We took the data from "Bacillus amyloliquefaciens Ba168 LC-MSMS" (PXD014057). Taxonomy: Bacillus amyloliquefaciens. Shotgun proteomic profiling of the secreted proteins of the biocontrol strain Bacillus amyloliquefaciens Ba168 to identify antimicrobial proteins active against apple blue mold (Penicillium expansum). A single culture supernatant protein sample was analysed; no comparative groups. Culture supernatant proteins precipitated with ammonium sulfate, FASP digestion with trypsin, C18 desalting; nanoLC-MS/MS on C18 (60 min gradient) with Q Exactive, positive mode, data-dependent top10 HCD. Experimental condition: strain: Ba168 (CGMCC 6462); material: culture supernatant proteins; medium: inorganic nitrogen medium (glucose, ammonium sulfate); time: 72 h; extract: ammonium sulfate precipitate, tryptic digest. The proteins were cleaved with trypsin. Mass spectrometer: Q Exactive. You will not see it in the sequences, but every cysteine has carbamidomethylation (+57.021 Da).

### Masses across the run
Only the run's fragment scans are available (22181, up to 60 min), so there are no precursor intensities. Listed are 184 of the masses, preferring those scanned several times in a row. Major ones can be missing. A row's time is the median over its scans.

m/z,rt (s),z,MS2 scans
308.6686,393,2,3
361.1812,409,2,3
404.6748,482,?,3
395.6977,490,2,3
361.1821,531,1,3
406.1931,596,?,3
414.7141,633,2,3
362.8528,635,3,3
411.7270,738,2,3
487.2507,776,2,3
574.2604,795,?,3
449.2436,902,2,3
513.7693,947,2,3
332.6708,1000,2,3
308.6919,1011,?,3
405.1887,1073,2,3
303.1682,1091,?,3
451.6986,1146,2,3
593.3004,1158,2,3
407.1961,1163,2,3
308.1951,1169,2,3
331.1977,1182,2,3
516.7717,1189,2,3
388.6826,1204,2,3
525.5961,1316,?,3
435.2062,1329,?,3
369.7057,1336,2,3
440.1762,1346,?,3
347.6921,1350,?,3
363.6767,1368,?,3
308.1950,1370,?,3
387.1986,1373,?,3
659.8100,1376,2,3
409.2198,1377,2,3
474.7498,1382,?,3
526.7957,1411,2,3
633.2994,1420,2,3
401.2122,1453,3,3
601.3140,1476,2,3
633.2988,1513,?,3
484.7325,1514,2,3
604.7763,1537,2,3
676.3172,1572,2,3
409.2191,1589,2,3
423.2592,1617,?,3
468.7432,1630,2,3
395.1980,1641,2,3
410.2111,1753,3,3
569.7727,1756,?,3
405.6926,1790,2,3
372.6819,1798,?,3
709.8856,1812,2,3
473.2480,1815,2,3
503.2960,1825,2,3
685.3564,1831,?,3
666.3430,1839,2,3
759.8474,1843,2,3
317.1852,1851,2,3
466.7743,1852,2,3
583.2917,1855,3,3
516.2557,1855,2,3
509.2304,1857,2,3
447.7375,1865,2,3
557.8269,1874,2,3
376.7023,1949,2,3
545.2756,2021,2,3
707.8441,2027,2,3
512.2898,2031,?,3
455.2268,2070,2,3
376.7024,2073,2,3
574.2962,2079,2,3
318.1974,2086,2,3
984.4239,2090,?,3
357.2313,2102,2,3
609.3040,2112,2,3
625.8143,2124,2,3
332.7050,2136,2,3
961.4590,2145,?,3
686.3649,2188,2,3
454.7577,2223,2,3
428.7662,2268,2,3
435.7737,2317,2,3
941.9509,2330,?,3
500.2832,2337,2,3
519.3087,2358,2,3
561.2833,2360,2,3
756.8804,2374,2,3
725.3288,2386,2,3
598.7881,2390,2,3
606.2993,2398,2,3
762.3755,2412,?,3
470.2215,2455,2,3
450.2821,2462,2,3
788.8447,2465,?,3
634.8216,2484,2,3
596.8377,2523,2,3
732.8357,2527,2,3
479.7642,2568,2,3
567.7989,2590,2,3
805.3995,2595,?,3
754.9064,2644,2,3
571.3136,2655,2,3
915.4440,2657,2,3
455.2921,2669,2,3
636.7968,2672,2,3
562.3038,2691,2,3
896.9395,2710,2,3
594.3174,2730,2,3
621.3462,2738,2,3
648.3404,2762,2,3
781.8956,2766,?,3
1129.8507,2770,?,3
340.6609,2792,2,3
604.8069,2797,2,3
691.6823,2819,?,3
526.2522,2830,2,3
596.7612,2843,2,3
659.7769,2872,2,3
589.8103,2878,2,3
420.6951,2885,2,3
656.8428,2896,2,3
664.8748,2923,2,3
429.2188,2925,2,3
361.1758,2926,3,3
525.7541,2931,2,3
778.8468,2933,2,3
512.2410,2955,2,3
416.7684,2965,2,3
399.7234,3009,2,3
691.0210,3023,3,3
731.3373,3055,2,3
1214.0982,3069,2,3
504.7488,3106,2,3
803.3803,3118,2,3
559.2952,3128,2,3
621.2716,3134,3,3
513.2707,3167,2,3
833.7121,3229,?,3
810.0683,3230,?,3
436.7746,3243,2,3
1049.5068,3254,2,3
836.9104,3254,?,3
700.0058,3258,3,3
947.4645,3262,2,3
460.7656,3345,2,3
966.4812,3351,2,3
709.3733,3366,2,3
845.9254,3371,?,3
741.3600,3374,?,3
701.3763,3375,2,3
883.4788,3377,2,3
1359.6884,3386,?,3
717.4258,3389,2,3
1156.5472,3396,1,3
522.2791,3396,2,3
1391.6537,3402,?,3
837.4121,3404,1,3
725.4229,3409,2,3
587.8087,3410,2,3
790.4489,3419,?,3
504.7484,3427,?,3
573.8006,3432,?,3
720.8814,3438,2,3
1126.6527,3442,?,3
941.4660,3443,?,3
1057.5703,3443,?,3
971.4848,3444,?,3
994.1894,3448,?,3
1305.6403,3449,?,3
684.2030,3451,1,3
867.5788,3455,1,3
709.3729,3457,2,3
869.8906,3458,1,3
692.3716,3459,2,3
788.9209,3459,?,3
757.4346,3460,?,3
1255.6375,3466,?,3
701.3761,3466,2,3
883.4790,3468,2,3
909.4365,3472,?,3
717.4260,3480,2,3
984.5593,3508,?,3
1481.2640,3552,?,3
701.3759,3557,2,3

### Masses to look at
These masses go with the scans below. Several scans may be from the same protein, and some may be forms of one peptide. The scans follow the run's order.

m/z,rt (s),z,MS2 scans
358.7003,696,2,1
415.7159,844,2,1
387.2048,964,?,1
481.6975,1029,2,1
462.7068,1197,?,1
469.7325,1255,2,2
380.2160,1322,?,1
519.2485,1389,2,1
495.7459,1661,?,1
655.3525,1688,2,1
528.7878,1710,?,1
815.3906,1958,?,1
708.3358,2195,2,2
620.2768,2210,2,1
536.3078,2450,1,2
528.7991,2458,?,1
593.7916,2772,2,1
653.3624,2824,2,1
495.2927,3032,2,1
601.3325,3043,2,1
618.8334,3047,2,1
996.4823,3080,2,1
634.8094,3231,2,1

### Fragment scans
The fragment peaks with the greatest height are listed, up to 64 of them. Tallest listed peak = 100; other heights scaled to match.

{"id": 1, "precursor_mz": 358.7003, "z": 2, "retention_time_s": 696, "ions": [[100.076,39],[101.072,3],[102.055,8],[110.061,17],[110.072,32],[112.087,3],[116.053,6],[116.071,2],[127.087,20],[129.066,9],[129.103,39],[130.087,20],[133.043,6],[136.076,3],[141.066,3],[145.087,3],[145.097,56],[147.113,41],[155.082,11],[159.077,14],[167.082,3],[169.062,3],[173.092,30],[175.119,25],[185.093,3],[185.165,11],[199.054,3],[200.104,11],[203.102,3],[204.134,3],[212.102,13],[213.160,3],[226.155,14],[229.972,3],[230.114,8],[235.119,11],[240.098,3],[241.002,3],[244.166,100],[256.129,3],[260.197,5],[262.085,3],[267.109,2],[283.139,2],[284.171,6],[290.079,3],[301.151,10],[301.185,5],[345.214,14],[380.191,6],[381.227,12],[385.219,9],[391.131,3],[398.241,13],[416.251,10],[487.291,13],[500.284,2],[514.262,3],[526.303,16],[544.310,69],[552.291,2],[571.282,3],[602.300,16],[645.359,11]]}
What each peak is: none
Likeliest peptide: unknown

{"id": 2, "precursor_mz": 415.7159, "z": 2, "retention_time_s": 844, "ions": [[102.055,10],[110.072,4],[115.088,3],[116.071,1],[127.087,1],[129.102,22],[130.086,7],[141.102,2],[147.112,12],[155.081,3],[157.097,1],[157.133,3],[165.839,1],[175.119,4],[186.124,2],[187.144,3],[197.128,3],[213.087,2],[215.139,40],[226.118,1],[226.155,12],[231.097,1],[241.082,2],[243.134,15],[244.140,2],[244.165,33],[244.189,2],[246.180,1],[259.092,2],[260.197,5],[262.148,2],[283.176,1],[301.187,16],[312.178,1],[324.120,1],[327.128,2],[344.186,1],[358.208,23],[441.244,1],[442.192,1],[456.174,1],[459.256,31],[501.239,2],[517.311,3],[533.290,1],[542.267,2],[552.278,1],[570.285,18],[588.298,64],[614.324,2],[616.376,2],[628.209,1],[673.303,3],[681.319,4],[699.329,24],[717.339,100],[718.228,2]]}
What each peak is: 717.339 (y_7), 588.298 (y_6), 215.139 (a_2), 244.165 (y_2), 459.256 (y_5), 699.329 (y_7-H2O), 358.208 (y_4), 129.102 (y_1-H2O), 570.285 (y_6-H2O), 301.187 (y_3), 243.134 (b_2), 226.155 (y_2-H2O), 147.112 (y_1), 102.055 (imm E), 130.086 (y_1-NH3), 155.081 (int(GP)), 241.082 (int(EE-H2O)), 259.092 (int(EE)), 213.087 (int(ET-H2O)), 231.097 (int(ET)), 127.087 (int(GP-CO)), 441.244 (y_5-H2O), 283.176 (y_3-H2O)
Likeliest peptide: IEETGGPK
Posterior probability: 99%

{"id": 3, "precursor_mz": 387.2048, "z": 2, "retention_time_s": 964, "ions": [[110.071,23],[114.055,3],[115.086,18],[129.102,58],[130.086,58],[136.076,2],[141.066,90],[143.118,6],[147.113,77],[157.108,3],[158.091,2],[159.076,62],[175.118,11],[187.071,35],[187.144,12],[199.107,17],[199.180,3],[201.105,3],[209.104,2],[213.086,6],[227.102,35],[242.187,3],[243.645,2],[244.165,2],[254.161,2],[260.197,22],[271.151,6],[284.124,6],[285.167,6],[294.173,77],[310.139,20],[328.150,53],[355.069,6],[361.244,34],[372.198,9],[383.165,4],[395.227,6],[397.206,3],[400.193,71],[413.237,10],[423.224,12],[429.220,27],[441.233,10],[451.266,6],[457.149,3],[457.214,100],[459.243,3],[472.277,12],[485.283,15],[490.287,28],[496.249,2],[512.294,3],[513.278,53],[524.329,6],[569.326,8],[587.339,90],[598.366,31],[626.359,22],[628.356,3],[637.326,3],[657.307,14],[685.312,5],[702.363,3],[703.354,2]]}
What each peak is: 587.339 (y_5), 147.113 (y_1), 294.173 (y_5 2+), 159.076 (a_2), 130.086 (y_1-NH3), 129.102 (y_1-H2O), 328.150 (int(PET)), 187.071 (b_2), 361.244 (y_3), 490.287 (y_4), 260.197 (y_2), 310.139 (int(PET-H2O)), 472.277 (y_4-H2O), 441.233 (int(PETI)), 569.326 (y_5-H2O), 284.124 (b_3), 285.167 (y_5-H2O 2+), 702.363 (y_6), 242.187 (y_2-H2O)
Likeliest peptide: ADPETIK
Posterior probability: 99%

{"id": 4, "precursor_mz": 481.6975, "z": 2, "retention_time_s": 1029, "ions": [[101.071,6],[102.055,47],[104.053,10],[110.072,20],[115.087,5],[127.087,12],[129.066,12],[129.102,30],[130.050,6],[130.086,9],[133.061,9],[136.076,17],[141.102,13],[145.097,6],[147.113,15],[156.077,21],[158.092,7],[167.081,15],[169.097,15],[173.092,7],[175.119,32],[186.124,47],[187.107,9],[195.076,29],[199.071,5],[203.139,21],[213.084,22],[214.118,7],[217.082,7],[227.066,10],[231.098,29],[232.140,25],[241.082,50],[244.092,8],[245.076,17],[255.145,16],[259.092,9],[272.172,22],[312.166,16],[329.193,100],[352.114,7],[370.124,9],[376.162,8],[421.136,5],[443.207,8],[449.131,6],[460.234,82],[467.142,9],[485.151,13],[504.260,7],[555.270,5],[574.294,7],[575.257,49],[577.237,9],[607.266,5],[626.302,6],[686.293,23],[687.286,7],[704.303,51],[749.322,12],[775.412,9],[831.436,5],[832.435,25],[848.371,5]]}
What each peak is: 329.193 (y_3), 460.234 (y_4), 704.303 (y_6), 241.082 (b_2-H2O), 575.257 (y_5), 102.055 (a_1), 175.119 (y_1), 231.098 (a_2), 686.293 (y_6-H2O), 272.172 (y_2), 245.076 (int(ED)), 255.145 (y_2-NH3), 312.166 (y_3-NH3), 485.151 (b_4-H2O), 227.066 (int(ED-H2O)), 104.053 (imm M), 370.124 (b_3-H2O), 259.092 (b_2), 443.207 (y_4-NH3), 217.082 (int(ED-CO)), 158.092 (y_1-NH3)
Likeliest peptide: EEEDMGPR
Posterior probability: 99%

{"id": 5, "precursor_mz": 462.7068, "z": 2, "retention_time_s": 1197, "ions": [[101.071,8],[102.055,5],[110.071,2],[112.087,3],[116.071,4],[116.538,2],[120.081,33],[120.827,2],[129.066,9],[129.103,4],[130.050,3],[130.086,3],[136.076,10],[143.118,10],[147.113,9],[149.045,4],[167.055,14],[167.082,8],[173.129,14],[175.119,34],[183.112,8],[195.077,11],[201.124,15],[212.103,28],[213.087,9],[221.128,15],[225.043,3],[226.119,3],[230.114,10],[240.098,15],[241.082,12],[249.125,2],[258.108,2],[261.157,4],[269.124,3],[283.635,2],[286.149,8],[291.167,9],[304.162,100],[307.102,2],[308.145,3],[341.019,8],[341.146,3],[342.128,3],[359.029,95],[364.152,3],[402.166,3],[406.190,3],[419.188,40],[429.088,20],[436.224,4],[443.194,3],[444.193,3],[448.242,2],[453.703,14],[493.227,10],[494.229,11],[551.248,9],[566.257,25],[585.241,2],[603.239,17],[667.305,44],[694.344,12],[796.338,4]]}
What each peak is: 304.162 (y_2), 667.305 (y_5), 419.188 (y_3), 175.119 (y_1), 120.081 (imm F), 566.257 (y_4), 603.239 (b_5-H2O), 240.098 (b_2-H2O), 221.128 (int(TF-CO)), 453.703 (precursor-H2O 2+), 241.082 (b_2-NH3), 230.114 (a_2), 286.149 (y_2-H2O), 101.071 (a_1), 102.055 (imm E), 364.152 (int(TFD)), 112.087 (imm R-NH3), 402.166 (y_3-NH3), 341.146 (b_3-H2O), 342.128 (b_3-NH3), 258.108 (b_2), 283.635 (y_4 2+), 249.125 (int(TF))
Likeliest peptide: QETFDER
Posterior probability: 99%

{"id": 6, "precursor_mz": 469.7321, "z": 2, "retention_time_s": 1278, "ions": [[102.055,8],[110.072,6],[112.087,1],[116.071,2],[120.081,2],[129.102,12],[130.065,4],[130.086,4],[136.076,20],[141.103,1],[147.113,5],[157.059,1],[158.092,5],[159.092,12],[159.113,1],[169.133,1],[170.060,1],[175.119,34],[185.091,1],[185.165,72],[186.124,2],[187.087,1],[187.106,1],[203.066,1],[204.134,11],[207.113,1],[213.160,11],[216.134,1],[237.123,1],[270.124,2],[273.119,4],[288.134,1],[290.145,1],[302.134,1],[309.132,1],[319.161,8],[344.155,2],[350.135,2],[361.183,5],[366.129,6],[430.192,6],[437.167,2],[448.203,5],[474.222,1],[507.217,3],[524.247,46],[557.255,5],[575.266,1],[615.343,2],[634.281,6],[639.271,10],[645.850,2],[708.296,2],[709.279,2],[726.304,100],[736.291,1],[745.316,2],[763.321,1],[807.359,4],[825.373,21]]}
What each peak is: 726.304 (y_6), 185.165 (a_2), 524.247 (y_4), 175.119 (y_1), 825.373 (y_7), 136.076 (imm Y), 213.160 (b_2), 639.271 (y_5), 366.129 (int(SDY)), 361.183 (y_3), 158.092 (y_1-NH3), 273.119 (y_2-NH3), 807.359 (y_7-H2O), 507.217 (y_4-NH3), 344.155 (y_3-NH3), 437.167 (int(SDYA)), 708.296 (y_6-H2O), 709.279 (y_6-NH3), 350.135 (int(DYA)), 290.145 (y_2), 159.113 (int(VS-CO)), 112.087 (imm R-NH3), 203.066 (int(SD)), 302.134 (int(VSD)), 187.106 (int(VS))
Likeliest peptide: IVSDYADR
Posterior probability: 99%

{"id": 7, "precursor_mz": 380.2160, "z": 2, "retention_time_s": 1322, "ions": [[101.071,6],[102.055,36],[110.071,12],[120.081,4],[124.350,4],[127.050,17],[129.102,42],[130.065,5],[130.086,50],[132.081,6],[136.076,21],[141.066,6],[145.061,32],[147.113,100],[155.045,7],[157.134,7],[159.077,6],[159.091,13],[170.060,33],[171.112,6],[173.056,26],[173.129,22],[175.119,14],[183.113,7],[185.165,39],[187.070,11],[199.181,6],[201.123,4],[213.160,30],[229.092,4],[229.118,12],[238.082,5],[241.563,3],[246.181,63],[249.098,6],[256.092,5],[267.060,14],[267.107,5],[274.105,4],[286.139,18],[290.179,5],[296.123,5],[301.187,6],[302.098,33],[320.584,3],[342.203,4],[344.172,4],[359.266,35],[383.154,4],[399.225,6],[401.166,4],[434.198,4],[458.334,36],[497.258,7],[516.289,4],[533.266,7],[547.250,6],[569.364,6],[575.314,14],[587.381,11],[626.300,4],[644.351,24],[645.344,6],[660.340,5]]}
What each peak is: 147.113 (y_1), 246.181 (y_2), 130.086 (y_1-NH3), 129.102 (y_1-H2O), 185.165 (int(VL-CO)), 458.334 (y_4), 102.055 (imm E), 359.266 (y_3), 302.098 (b_3), 145.061 (a_2), 213.160 (int(VL)), 173.056 (b_2), 286.139 (int(GEV)), 229.118 (int(EV)), 187.070 (int(GE)), 587.381 (y_5), 155.045 (b_2-H2O), 399.225 (int(GEVL)), 159.077 (int(GE-CO)), 569.364 (y_5-H2O), 342.203 (int(EVL)), 401.166 (b_4), 201.123 (int(EV-CO)), 274.105 (a_3), 383.154 (b_4-H2O)
Likeliest peptide: DGEVLVK
Posterior probability: 99%

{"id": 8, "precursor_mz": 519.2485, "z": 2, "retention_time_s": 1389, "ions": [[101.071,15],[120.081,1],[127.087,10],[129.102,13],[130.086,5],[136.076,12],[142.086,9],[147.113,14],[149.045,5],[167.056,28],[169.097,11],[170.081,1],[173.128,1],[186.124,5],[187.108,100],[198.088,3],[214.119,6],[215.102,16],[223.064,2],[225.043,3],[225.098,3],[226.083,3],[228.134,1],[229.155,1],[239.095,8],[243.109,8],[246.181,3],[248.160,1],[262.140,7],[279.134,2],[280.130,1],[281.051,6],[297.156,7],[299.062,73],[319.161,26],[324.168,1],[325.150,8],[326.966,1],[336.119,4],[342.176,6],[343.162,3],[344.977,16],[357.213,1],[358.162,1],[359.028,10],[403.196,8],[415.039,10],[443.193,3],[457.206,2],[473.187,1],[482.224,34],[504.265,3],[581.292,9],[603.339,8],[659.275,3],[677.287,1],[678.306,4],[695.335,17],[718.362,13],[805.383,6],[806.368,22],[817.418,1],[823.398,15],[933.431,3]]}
What each peak is: 187.108 (a_2), 482.224 (y_4), 319.161 (y_3), 806.368 (y_7-NH3), 695.335 (y_6), 215.102 (b_2), 823.398 (y_7), 101.071 (imm Q), 147.113 (y_1), 129.102 (y_1-H2O), 136.076 (imm Y), 581.292 (y_5), 403.196 (y_7-H2O 2+), 243.109 (int(QN)), 325.150 (b_3-H2O), 262.140 (y_2), 805.383 (y_7-H2O), 214.119 (int(NV)), 342.176 (int(VQN)), 130.086 (y_1-NH3), 186.124 (int(NV-CO)), 678.306 (y_6-NH3), 336.119 (int(YGD)), 343.162 (b_3), 457.206 (b_4), 228.134 (int(VQ))
Likeliest peptide: DVQNVYGDK
Posterior probability: 99%

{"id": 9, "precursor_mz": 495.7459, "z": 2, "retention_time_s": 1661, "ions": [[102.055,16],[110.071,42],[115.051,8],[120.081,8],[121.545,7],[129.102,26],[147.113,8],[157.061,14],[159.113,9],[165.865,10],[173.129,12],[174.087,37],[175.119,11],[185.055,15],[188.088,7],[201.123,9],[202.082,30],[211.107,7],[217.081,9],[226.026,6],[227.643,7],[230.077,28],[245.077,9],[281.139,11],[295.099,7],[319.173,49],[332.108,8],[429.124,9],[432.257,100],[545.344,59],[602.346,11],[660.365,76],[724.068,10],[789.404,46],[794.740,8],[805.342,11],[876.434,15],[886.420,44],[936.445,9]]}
What each peak is: 432.257 (y_4), 660.365 (y_6), 545.344 (y_5), 319.173 (y_3), 789.404 (y_7), 174.087 (a_2), 202.082 (b_2), 102.055 (imm E), 876.434 (y_8), 185.055 (b_2-NH3), 173.129 (int(IS-CO)), 175.119 (y_1), 201.123 (int(IS)), 217.081 (int(SE)), 429.124 (b_4-NH3), 245.077 (int(ED)), 332.108 (int(SED))
Likeliest peptide: NSEDIISGR
Posterior probability: 99%

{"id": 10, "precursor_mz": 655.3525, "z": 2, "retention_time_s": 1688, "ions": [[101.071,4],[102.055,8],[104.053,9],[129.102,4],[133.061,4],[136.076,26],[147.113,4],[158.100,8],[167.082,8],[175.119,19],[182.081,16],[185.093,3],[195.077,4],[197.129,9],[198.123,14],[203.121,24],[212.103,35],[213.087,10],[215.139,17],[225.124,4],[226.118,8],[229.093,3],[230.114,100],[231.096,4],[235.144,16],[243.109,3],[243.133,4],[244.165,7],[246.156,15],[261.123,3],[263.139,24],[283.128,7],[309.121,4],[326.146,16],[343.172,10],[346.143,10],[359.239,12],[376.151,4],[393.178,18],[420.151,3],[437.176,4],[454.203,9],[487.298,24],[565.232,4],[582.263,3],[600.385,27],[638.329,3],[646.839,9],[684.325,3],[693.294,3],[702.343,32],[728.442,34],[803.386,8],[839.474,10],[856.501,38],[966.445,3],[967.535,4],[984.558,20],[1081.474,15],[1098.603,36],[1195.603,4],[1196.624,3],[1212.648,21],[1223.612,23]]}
What each peak is: 856.501 (y_7), 1098.603 (y_9), 212.103 (b_2), 728.442 (y_6), 600.385 (y_5), 487.298 (y_4), 1212.648 (y_10), 984.558 (y_8), 175.119 (y_1), 326.146 (b_3), 246.156 (y_2), 359.239 (y_3), 839.474 (y_7-NH3), 454.203 (b_4), 646.839 (precursor-NH3 2+), 565.232 (b_5-NH3), 101.071 (imm Q), 967.535 (y_8-NH3), 195.077 (b_2-NH3), 437.176 (b_4-NH3), 309.121 (b_3-NH3), 243.109 (int(NQ)), 582.263 (b_5), 693.294 (b_6-NH3), 229.093 (int(NN))
Likeliest peptide: PNNQQQIQLAR
Posterior probability: 99%

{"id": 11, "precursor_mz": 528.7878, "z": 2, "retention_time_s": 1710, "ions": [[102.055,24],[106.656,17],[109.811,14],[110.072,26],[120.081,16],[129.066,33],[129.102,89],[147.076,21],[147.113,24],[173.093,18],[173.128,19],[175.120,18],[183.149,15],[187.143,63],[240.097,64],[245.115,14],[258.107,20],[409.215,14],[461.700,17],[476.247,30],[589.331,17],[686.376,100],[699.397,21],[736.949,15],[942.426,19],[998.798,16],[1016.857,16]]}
What each peak is: 686.376 (y_6), 129.102 (y_1-H2O), 240.097 (b_2-H2O), 476.247 (y_4), 147.113 (y_1), 102.055 (a_1), 258.107 (b_2), 589.331 (y_5)
Likeliest peptide: EQLPLSNQK
Posterior probability: 95%

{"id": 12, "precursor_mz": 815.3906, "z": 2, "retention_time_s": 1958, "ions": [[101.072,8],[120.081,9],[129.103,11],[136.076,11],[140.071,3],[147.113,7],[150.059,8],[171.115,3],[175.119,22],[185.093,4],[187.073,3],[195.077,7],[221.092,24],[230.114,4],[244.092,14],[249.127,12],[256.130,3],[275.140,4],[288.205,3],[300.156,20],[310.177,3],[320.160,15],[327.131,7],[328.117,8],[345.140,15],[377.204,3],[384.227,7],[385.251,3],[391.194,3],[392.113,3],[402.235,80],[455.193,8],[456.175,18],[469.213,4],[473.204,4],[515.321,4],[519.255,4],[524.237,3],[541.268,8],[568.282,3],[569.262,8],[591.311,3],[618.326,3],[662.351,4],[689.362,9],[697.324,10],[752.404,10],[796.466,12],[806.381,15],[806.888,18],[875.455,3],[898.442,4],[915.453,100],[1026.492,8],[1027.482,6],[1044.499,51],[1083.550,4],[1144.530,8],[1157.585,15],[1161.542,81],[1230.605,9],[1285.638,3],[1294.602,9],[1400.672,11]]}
What each peak is: 915.453 (y_8), 1044.499 (y_9), 175.119 (y_1), 300.156 (int(EAV)), 456.175 (b_4-NH3), 806.888 (precursor-NH3 2+), 1157.585 (y_10), 345.140 (b_3), 806.381 (precursor-H2O 2+), 244.092 (int(DQ)), 1400.672 (y_12), 697.324 (b_6-H2O), 689.362 (y_6), 455.193 (b_4-H2O), 101.072 (a_1), 328.117 (b_3-NH3), 1026.492 (y_9-H2O), 569.262 (b_5-NH3), 327.131 (b_3-H2O), 1027.482 (y_9-NH3), 230.114 (b_2), 473.204 (b_4), 898.442 (y_8-NH3), 519.255 (y_4), 618.326 (y_5), 568.282 (b_5-H2O), 1285.638 (y_11), 391.194 (y_3), 171.115 (int(AV))
Likeliest peptide: QTDQIEPEAVQTDR
Posterior probability: 99%

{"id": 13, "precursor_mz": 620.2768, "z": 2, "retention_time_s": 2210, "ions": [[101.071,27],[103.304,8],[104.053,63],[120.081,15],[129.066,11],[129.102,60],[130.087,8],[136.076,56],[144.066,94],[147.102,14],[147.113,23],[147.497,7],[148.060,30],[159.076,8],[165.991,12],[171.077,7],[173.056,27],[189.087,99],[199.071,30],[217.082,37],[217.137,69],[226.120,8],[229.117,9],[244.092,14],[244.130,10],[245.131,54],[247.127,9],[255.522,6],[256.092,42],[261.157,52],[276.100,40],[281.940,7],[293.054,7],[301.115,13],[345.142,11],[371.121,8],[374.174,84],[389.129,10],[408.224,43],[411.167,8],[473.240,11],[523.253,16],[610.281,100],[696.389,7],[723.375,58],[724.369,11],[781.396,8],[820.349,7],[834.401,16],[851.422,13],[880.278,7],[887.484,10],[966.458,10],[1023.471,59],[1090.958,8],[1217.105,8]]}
What each peak is: 610.281 (y_5), 189.087 (a_2), 129.102 (y_1-H2O), 1023.471 (y_9), 723.375 (y_6), 261.157 (y_2), 408.224 (y_3), 256.092 (b_3-H2O), 217.082 (b_2), 199.071 (b_2-H2O), 101.071 (imm Q), 173.056 (int(GD)), 147.113 (y_1), 523.253 (y_4), 834.401 (y_7-NH3), 120.081 (imm F), 244.092 (int(DQ)), 301.115 (int(GDQ)), 851.422 (y_7), 244.130 (y_2-NH3), 966.458 (y_8), 389.129 (b_4), 371.121 (b_4-H2O), 130.087 (y_1-NH3), 159.076 (int(TG))
Likeliest peptide: DTGDQLSDFNK
Posterior probability: 99%

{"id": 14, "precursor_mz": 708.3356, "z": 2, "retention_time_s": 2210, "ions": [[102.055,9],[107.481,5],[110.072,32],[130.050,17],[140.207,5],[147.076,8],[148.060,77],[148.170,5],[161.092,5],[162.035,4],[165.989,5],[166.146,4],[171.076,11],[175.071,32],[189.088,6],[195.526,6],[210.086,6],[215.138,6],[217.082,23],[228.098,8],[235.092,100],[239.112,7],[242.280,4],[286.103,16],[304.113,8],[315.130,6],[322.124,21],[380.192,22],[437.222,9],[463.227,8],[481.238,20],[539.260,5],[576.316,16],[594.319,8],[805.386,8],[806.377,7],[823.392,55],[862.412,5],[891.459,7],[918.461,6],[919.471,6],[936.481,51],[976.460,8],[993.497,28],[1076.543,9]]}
What each peak is: none
Likeliest peptide: not identified

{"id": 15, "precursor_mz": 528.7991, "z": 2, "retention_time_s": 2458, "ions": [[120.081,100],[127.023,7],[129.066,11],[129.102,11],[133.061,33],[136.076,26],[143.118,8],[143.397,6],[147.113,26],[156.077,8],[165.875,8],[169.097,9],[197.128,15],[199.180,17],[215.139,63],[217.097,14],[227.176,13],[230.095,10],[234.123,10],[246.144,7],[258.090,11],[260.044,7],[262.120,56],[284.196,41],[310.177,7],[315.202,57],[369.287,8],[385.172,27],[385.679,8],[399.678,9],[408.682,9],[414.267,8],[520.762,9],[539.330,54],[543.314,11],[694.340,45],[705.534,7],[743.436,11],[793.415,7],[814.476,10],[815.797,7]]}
What each peak is: 215.139 (a_2), 315.202 (y_3), 147.113 (y_1), 129.102 (y_1-H2O), 543.314 (y_5), 743.436 (y_7), 814.476 (y_8), 414.267 (y_4)
Likeliest peptide: EIASIEVPAK
Posterior probability: 85%

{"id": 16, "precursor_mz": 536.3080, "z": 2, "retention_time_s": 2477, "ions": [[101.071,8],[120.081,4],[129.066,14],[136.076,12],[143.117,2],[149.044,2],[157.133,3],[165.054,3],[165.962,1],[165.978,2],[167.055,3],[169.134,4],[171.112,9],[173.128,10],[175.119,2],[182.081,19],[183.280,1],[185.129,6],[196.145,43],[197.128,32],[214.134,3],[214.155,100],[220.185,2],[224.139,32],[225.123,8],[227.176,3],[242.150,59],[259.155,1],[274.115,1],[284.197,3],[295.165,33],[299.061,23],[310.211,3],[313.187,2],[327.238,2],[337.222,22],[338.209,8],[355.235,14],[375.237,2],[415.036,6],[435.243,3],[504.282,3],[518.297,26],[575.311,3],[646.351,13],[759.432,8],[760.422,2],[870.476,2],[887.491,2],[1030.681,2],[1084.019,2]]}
What each peak is: 646.351 (y_6), 101.071 (imm Q), 759.432 (y_7), 185.129 (b_2), 157.133 (a_2), 504.282 (y_4), 435.243 (y_8-H2O 2+), 575.311 (y_5), 870.476 (y_8-NH3), 313.187 (b_3), 175.119 (y_1), 887.491 (y_8), 375.237 (y_3)
Likeliest peptide: LAQLAAESIR
Posterior probability: 90%

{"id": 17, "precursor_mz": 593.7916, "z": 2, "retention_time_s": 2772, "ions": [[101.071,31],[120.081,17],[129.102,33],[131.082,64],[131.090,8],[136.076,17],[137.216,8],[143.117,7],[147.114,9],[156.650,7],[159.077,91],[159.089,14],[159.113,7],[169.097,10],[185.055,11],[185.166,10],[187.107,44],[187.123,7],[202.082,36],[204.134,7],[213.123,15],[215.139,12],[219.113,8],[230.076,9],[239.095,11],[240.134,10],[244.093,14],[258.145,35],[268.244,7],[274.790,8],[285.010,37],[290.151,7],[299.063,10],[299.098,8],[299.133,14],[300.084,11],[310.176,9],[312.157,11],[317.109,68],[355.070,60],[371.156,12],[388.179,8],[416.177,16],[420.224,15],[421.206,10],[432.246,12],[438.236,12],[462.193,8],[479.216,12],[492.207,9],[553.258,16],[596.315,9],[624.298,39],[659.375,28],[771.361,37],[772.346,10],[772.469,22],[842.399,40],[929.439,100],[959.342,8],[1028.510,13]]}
What each peak is: 929.439 (y_8), 159.077 (b_2), 131.082 (a_2), 187.107 (int(VS)), 842.399 (y_7), 624.298 (y_5), 771.361 (y_6), 258.145 (b_3), 129.102 (y_1-H2O), 101.071 (imm Q), 136.076 (imm Y), 120.081 (imm F), 553.258 (y_4), 420.224 (y_3-H2O), 244.093 (int(DQ)), 1028.510 (y_9), 438.236 (y_3), 421.206 (y_3-NH3), 169.097 (int(VS-H2O)), 240.134 (b_3-H2O), 147.114 (y_1), 310.176 (y_2), 219.113 (int(AF)), 159.113 (int(VS-CO)), 290.151 (int(AFA))
Likeliest peptide: SAVSAFADQYK
Posterior probability: 99%

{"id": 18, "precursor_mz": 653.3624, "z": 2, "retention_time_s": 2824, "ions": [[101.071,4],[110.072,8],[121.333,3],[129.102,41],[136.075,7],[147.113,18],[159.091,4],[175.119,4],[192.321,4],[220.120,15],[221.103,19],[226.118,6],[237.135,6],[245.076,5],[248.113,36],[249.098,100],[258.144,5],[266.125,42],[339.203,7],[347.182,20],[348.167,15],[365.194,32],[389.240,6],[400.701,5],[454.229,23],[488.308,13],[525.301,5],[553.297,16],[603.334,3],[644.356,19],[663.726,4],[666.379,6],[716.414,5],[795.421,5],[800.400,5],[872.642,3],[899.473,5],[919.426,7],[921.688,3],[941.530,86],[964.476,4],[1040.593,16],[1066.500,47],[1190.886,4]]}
What each peak is: 249.098 (b_2-NH3), 941.530 (y_8), 266.125 (b_2), 129.102 (y_1-H2O), 248.113 (b_2-H2O), 365.194 (b_3), 454.229 (int(PQLD)), 347.182 (b_3-H2O), 644.356 (precursor-H2O 2+), 147.113 (y_1), 553.297 (int(PQLDV)), 1040.593 (y_9), 348.167 (b_3-NH3), 488.308 (y_4), 110.072 (imm H), 339.203 (int(PQL)), 226.118 (int(PQ)), 389.240 (y_3), 666.379 (int(PQLDVL)), 237.135 (int(HV)), 899.473 (b_8-H2O), 258.144 (y_2-H2O), 800.400 (b_7-H2O), 716.414 (y_6), 101.071 (a_1), 603.334 (y_5)
Likeliest peptide: QHVPQLDVLEK
Posterior probability: 99%

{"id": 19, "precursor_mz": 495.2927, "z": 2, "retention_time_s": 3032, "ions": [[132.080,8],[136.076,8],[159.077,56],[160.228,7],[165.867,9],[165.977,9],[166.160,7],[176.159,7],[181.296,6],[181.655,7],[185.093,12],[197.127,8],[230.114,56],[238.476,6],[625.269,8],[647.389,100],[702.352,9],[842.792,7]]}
What each peak is: 647.389 (y_5), 230.114 (b_3), 159.077 (b_2), 197.127 (int(PV)), 136.076 (imm Y)
Likeliest peptide: TGAIPVLYR
Posterior probability: 90%

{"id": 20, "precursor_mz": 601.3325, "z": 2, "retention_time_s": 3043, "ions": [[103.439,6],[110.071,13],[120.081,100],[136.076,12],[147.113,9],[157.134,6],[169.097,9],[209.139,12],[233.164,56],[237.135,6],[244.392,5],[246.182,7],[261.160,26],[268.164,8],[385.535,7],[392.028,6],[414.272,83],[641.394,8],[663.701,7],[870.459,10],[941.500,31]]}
What each peak is: 120.081 (imm F), 414.272 (y_4), 233.164 (a_2), 941.500 (y_10), 261.160 (b_2), 870.459 (y_9), 147.113 (y_1), 169.097 (int(PA)), 641.394 (y_7), 268.164 (int(GIP)), 246.182 (y_2)
Likeliest peptide: LFADNGGIPAVK
Posterior probability: 99%

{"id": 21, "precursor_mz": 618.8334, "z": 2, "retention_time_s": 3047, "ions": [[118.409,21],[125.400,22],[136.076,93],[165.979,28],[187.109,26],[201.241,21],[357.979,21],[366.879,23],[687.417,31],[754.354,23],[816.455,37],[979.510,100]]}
What each peak is: 979.510 (y_8), 136.076 (imm Y), 816.455 (y_7), 687.417 (y_6)
Likeliest peptide: SGIYEQTGLLR
Posterior probability: 90%

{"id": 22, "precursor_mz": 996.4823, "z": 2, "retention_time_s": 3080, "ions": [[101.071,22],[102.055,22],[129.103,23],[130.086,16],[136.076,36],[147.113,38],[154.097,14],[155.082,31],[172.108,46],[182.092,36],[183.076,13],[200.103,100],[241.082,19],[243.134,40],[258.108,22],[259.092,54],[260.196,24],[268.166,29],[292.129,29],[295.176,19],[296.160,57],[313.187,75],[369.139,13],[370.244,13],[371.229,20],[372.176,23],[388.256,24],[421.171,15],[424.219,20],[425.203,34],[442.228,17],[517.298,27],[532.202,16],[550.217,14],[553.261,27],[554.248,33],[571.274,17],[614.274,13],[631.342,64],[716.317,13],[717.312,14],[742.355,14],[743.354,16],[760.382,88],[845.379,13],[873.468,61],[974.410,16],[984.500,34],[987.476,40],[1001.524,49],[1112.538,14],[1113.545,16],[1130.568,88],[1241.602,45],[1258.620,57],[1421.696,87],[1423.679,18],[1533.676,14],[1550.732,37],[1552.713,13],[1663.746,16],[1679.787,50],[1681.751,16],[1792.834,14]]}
What each peak is: 200.103 (b_2), 760.382 (y_6), 1130.568 (y_9), 1421.696 (y_11), 313.187 (b_3), 631.342 (y_5), 873.468 (y_7), 296.160 (b_3-NH3), 1258.620 (y_10), 259.092 (int(EE)), 1679.787 (y_13), 1001.524 (y_8), 172.108 (a_2), 1241.602 (y_10-NH3), 987.476 (precursor-H2O 2+), 243.134 (int(IE)), 147.113 (y_1), 1550.732 (y_12), 182.092 (b_2-H2O), 136.076 (imm Y), 984.500 (y_8-NH3), 425.203 (b_4-NH3), 554.248 (b_5-NH3), 292.129 (int(YQ)), 553.261 (b_5-H2O), 517.298 (y_4), 388.256 (y_3), 260.196 (y_2), 372.176 (int(IEE)), 129.103 (y_1-H2O), 102.055 (imm E), 258.108 (int(QE)), 101.071 (a_1), 424.219 (b_4-H2O), 371.229 (y_3-NH3), 295.176 (b_3-H2O), 241.082 (int(EE-H2O)), 571.274 (b_5), 442.228 (b_4), 130.086 (y_1-NH3), 1113.545 (y_9-NH3), 974.410 (b_8-NH3), 743.354 (y_6-NH3), 421.171 (int(EYQ)), 717.312 (b_6-NH3), 550.217 (int(EEYQ)), 370.244 (y_3-H2O), 183.076 (b_2-NH3), 845.379 (b_7-NH3), 716.317 (b_6-H2O)
Likeliest peptide: QAIEEYQEQIENEQLK
Posterior probability: 99%

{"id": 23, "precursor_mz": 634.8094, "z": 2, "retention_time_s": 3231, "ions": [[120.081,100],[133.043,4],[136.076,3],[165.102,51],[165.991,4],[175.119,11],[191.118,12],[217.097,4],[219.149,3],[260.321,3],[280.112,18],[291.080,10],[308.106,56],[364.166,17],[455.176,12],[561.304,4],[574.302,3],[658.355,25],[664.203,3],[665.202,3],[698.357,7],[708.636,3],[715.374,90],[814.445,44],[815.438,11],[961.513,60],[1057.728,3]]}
What each peak is: 120.081 (imm F), 715.374 (y_7), 961.513 (y_9), 308.106 (b_2), 814.445 (y_8), 658.355 (y_6), 280.112 (a_2), 455.176 (b_3), 175.119 (y_1), 133.043 (imm C(cam)), 561.304 (y_5)
Likeliest peptide: FCFVGPSLGER
Posterior probability: 99%

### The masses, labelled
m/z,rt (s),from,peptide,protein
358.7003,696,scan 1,unknown,-
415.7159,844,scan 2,IEETGGPK,Glycosyltransferase (A0AAP3YEC3)
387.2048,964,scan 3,ADPETIK,Glycosyltransferase (A0AAP3YEC3)
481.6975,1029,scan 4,EEEDMGPR,NADP-dependent oxidoreductase (A0AAP4DKR7)
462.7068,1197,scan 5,QETFDER,Glycosyltransferase (A0AAP3YEC3)
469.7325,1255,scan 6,IVSDYADR,NADP-dependent oxidoreductase (A0AAP4DKR7)
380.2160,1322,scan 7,DGEVLVK,NADP-dependent oxidoreductase (A0AAP4DKR7)
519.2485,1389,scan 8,DVQNVYGDK,Glycosyltransferase (A0AAP3YEC3)
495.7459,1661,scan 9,NSEDIISGR,SDR family NAD(P)-dependent oxidoreductase (A0AAP4DGU0)
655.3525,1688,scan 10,PNNQQQIQLAR,NADP-dependent oxidoreductase (A0AAP4DKR7)
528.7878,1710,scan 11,EQLPLSNQK,SDR family NAD(P)-dependent oxidoreductase (A0AAP4DGU0)
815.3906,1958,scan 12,QTDQIEPEAVQTDR,SDR family NAD(P)-dependent oxidoreductase (A0AAP4DGU0)
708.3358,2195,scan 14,unknown,-
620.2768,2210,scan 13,DTGDQLSDFNK,nadE
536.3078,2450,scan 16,LAQLAAESIR,nadE
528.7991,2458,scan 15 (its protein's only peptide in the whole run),EIASIEVPAK,SMP-30/gluconolactonase/LRE family protein (A0AAP3YHK6) (rests on one peptide)
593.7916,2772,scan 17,SAVSAFADQYK,nadE
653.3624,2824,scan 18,QHVPQLDVLEK,Glycosyltransferase (A0AAP3YEC3)
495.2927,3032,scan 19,TGAIPVLYR,Glycosyltransferase (A0AAP3YEC3)
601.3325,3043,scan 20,LFADNGGIPAVK,Glycosyltransferase (A0AAP3YEC3)
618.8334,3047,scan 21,SGIYEQTGLLR,SDR family NAD(P)-dependent oxidoreductase (A0AAP4DGU0)
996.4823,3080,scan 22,QAIEEYQEQIENEQLK,Glycosyltransferase (A0AAP3YEC3)
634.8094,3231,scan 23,FCFVGPSLGER,Glycosyltransferase (A0AAP3YEC3)

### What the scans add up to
- Scans 2, 3, 5, 8, 18, 19, 20, 22 and 23: 9 peptides of Glycosyltransferase (PV946_10305, A0AAP3YEC3). These scans cover residues 49-57, 62-68, 114-125, 150-165, 191-208, 278-288, 349-357 and 370-377 of its 394 residues.
- Scans 4, 6, 7 and 10: 4 peptides of NADP-dependent oxidoreductase (PV946_19380, A0AAP4DKR7). These scans cover residues 2-12, 35-41, 255-262 and 278-285 of its 339 residues.
- Scans 9, 11, 12 and 21: 4 peptides of SDR family NAD(P)-dependent oxidoreductase (PV946_01890, A0AAP4DGU0). These scans cover residues 4048-4056, 4131-4139, 4326-4339 and 4549-4559 of its 5203 residues.
- Scans 13, 16 and 17: 3 peptides of NH(3)-dependent NAD(+) synthetase (nadE, A0A9Q3LM05). These scans cover residues 58-67, 110-120 and 122-132 of its 272 residues.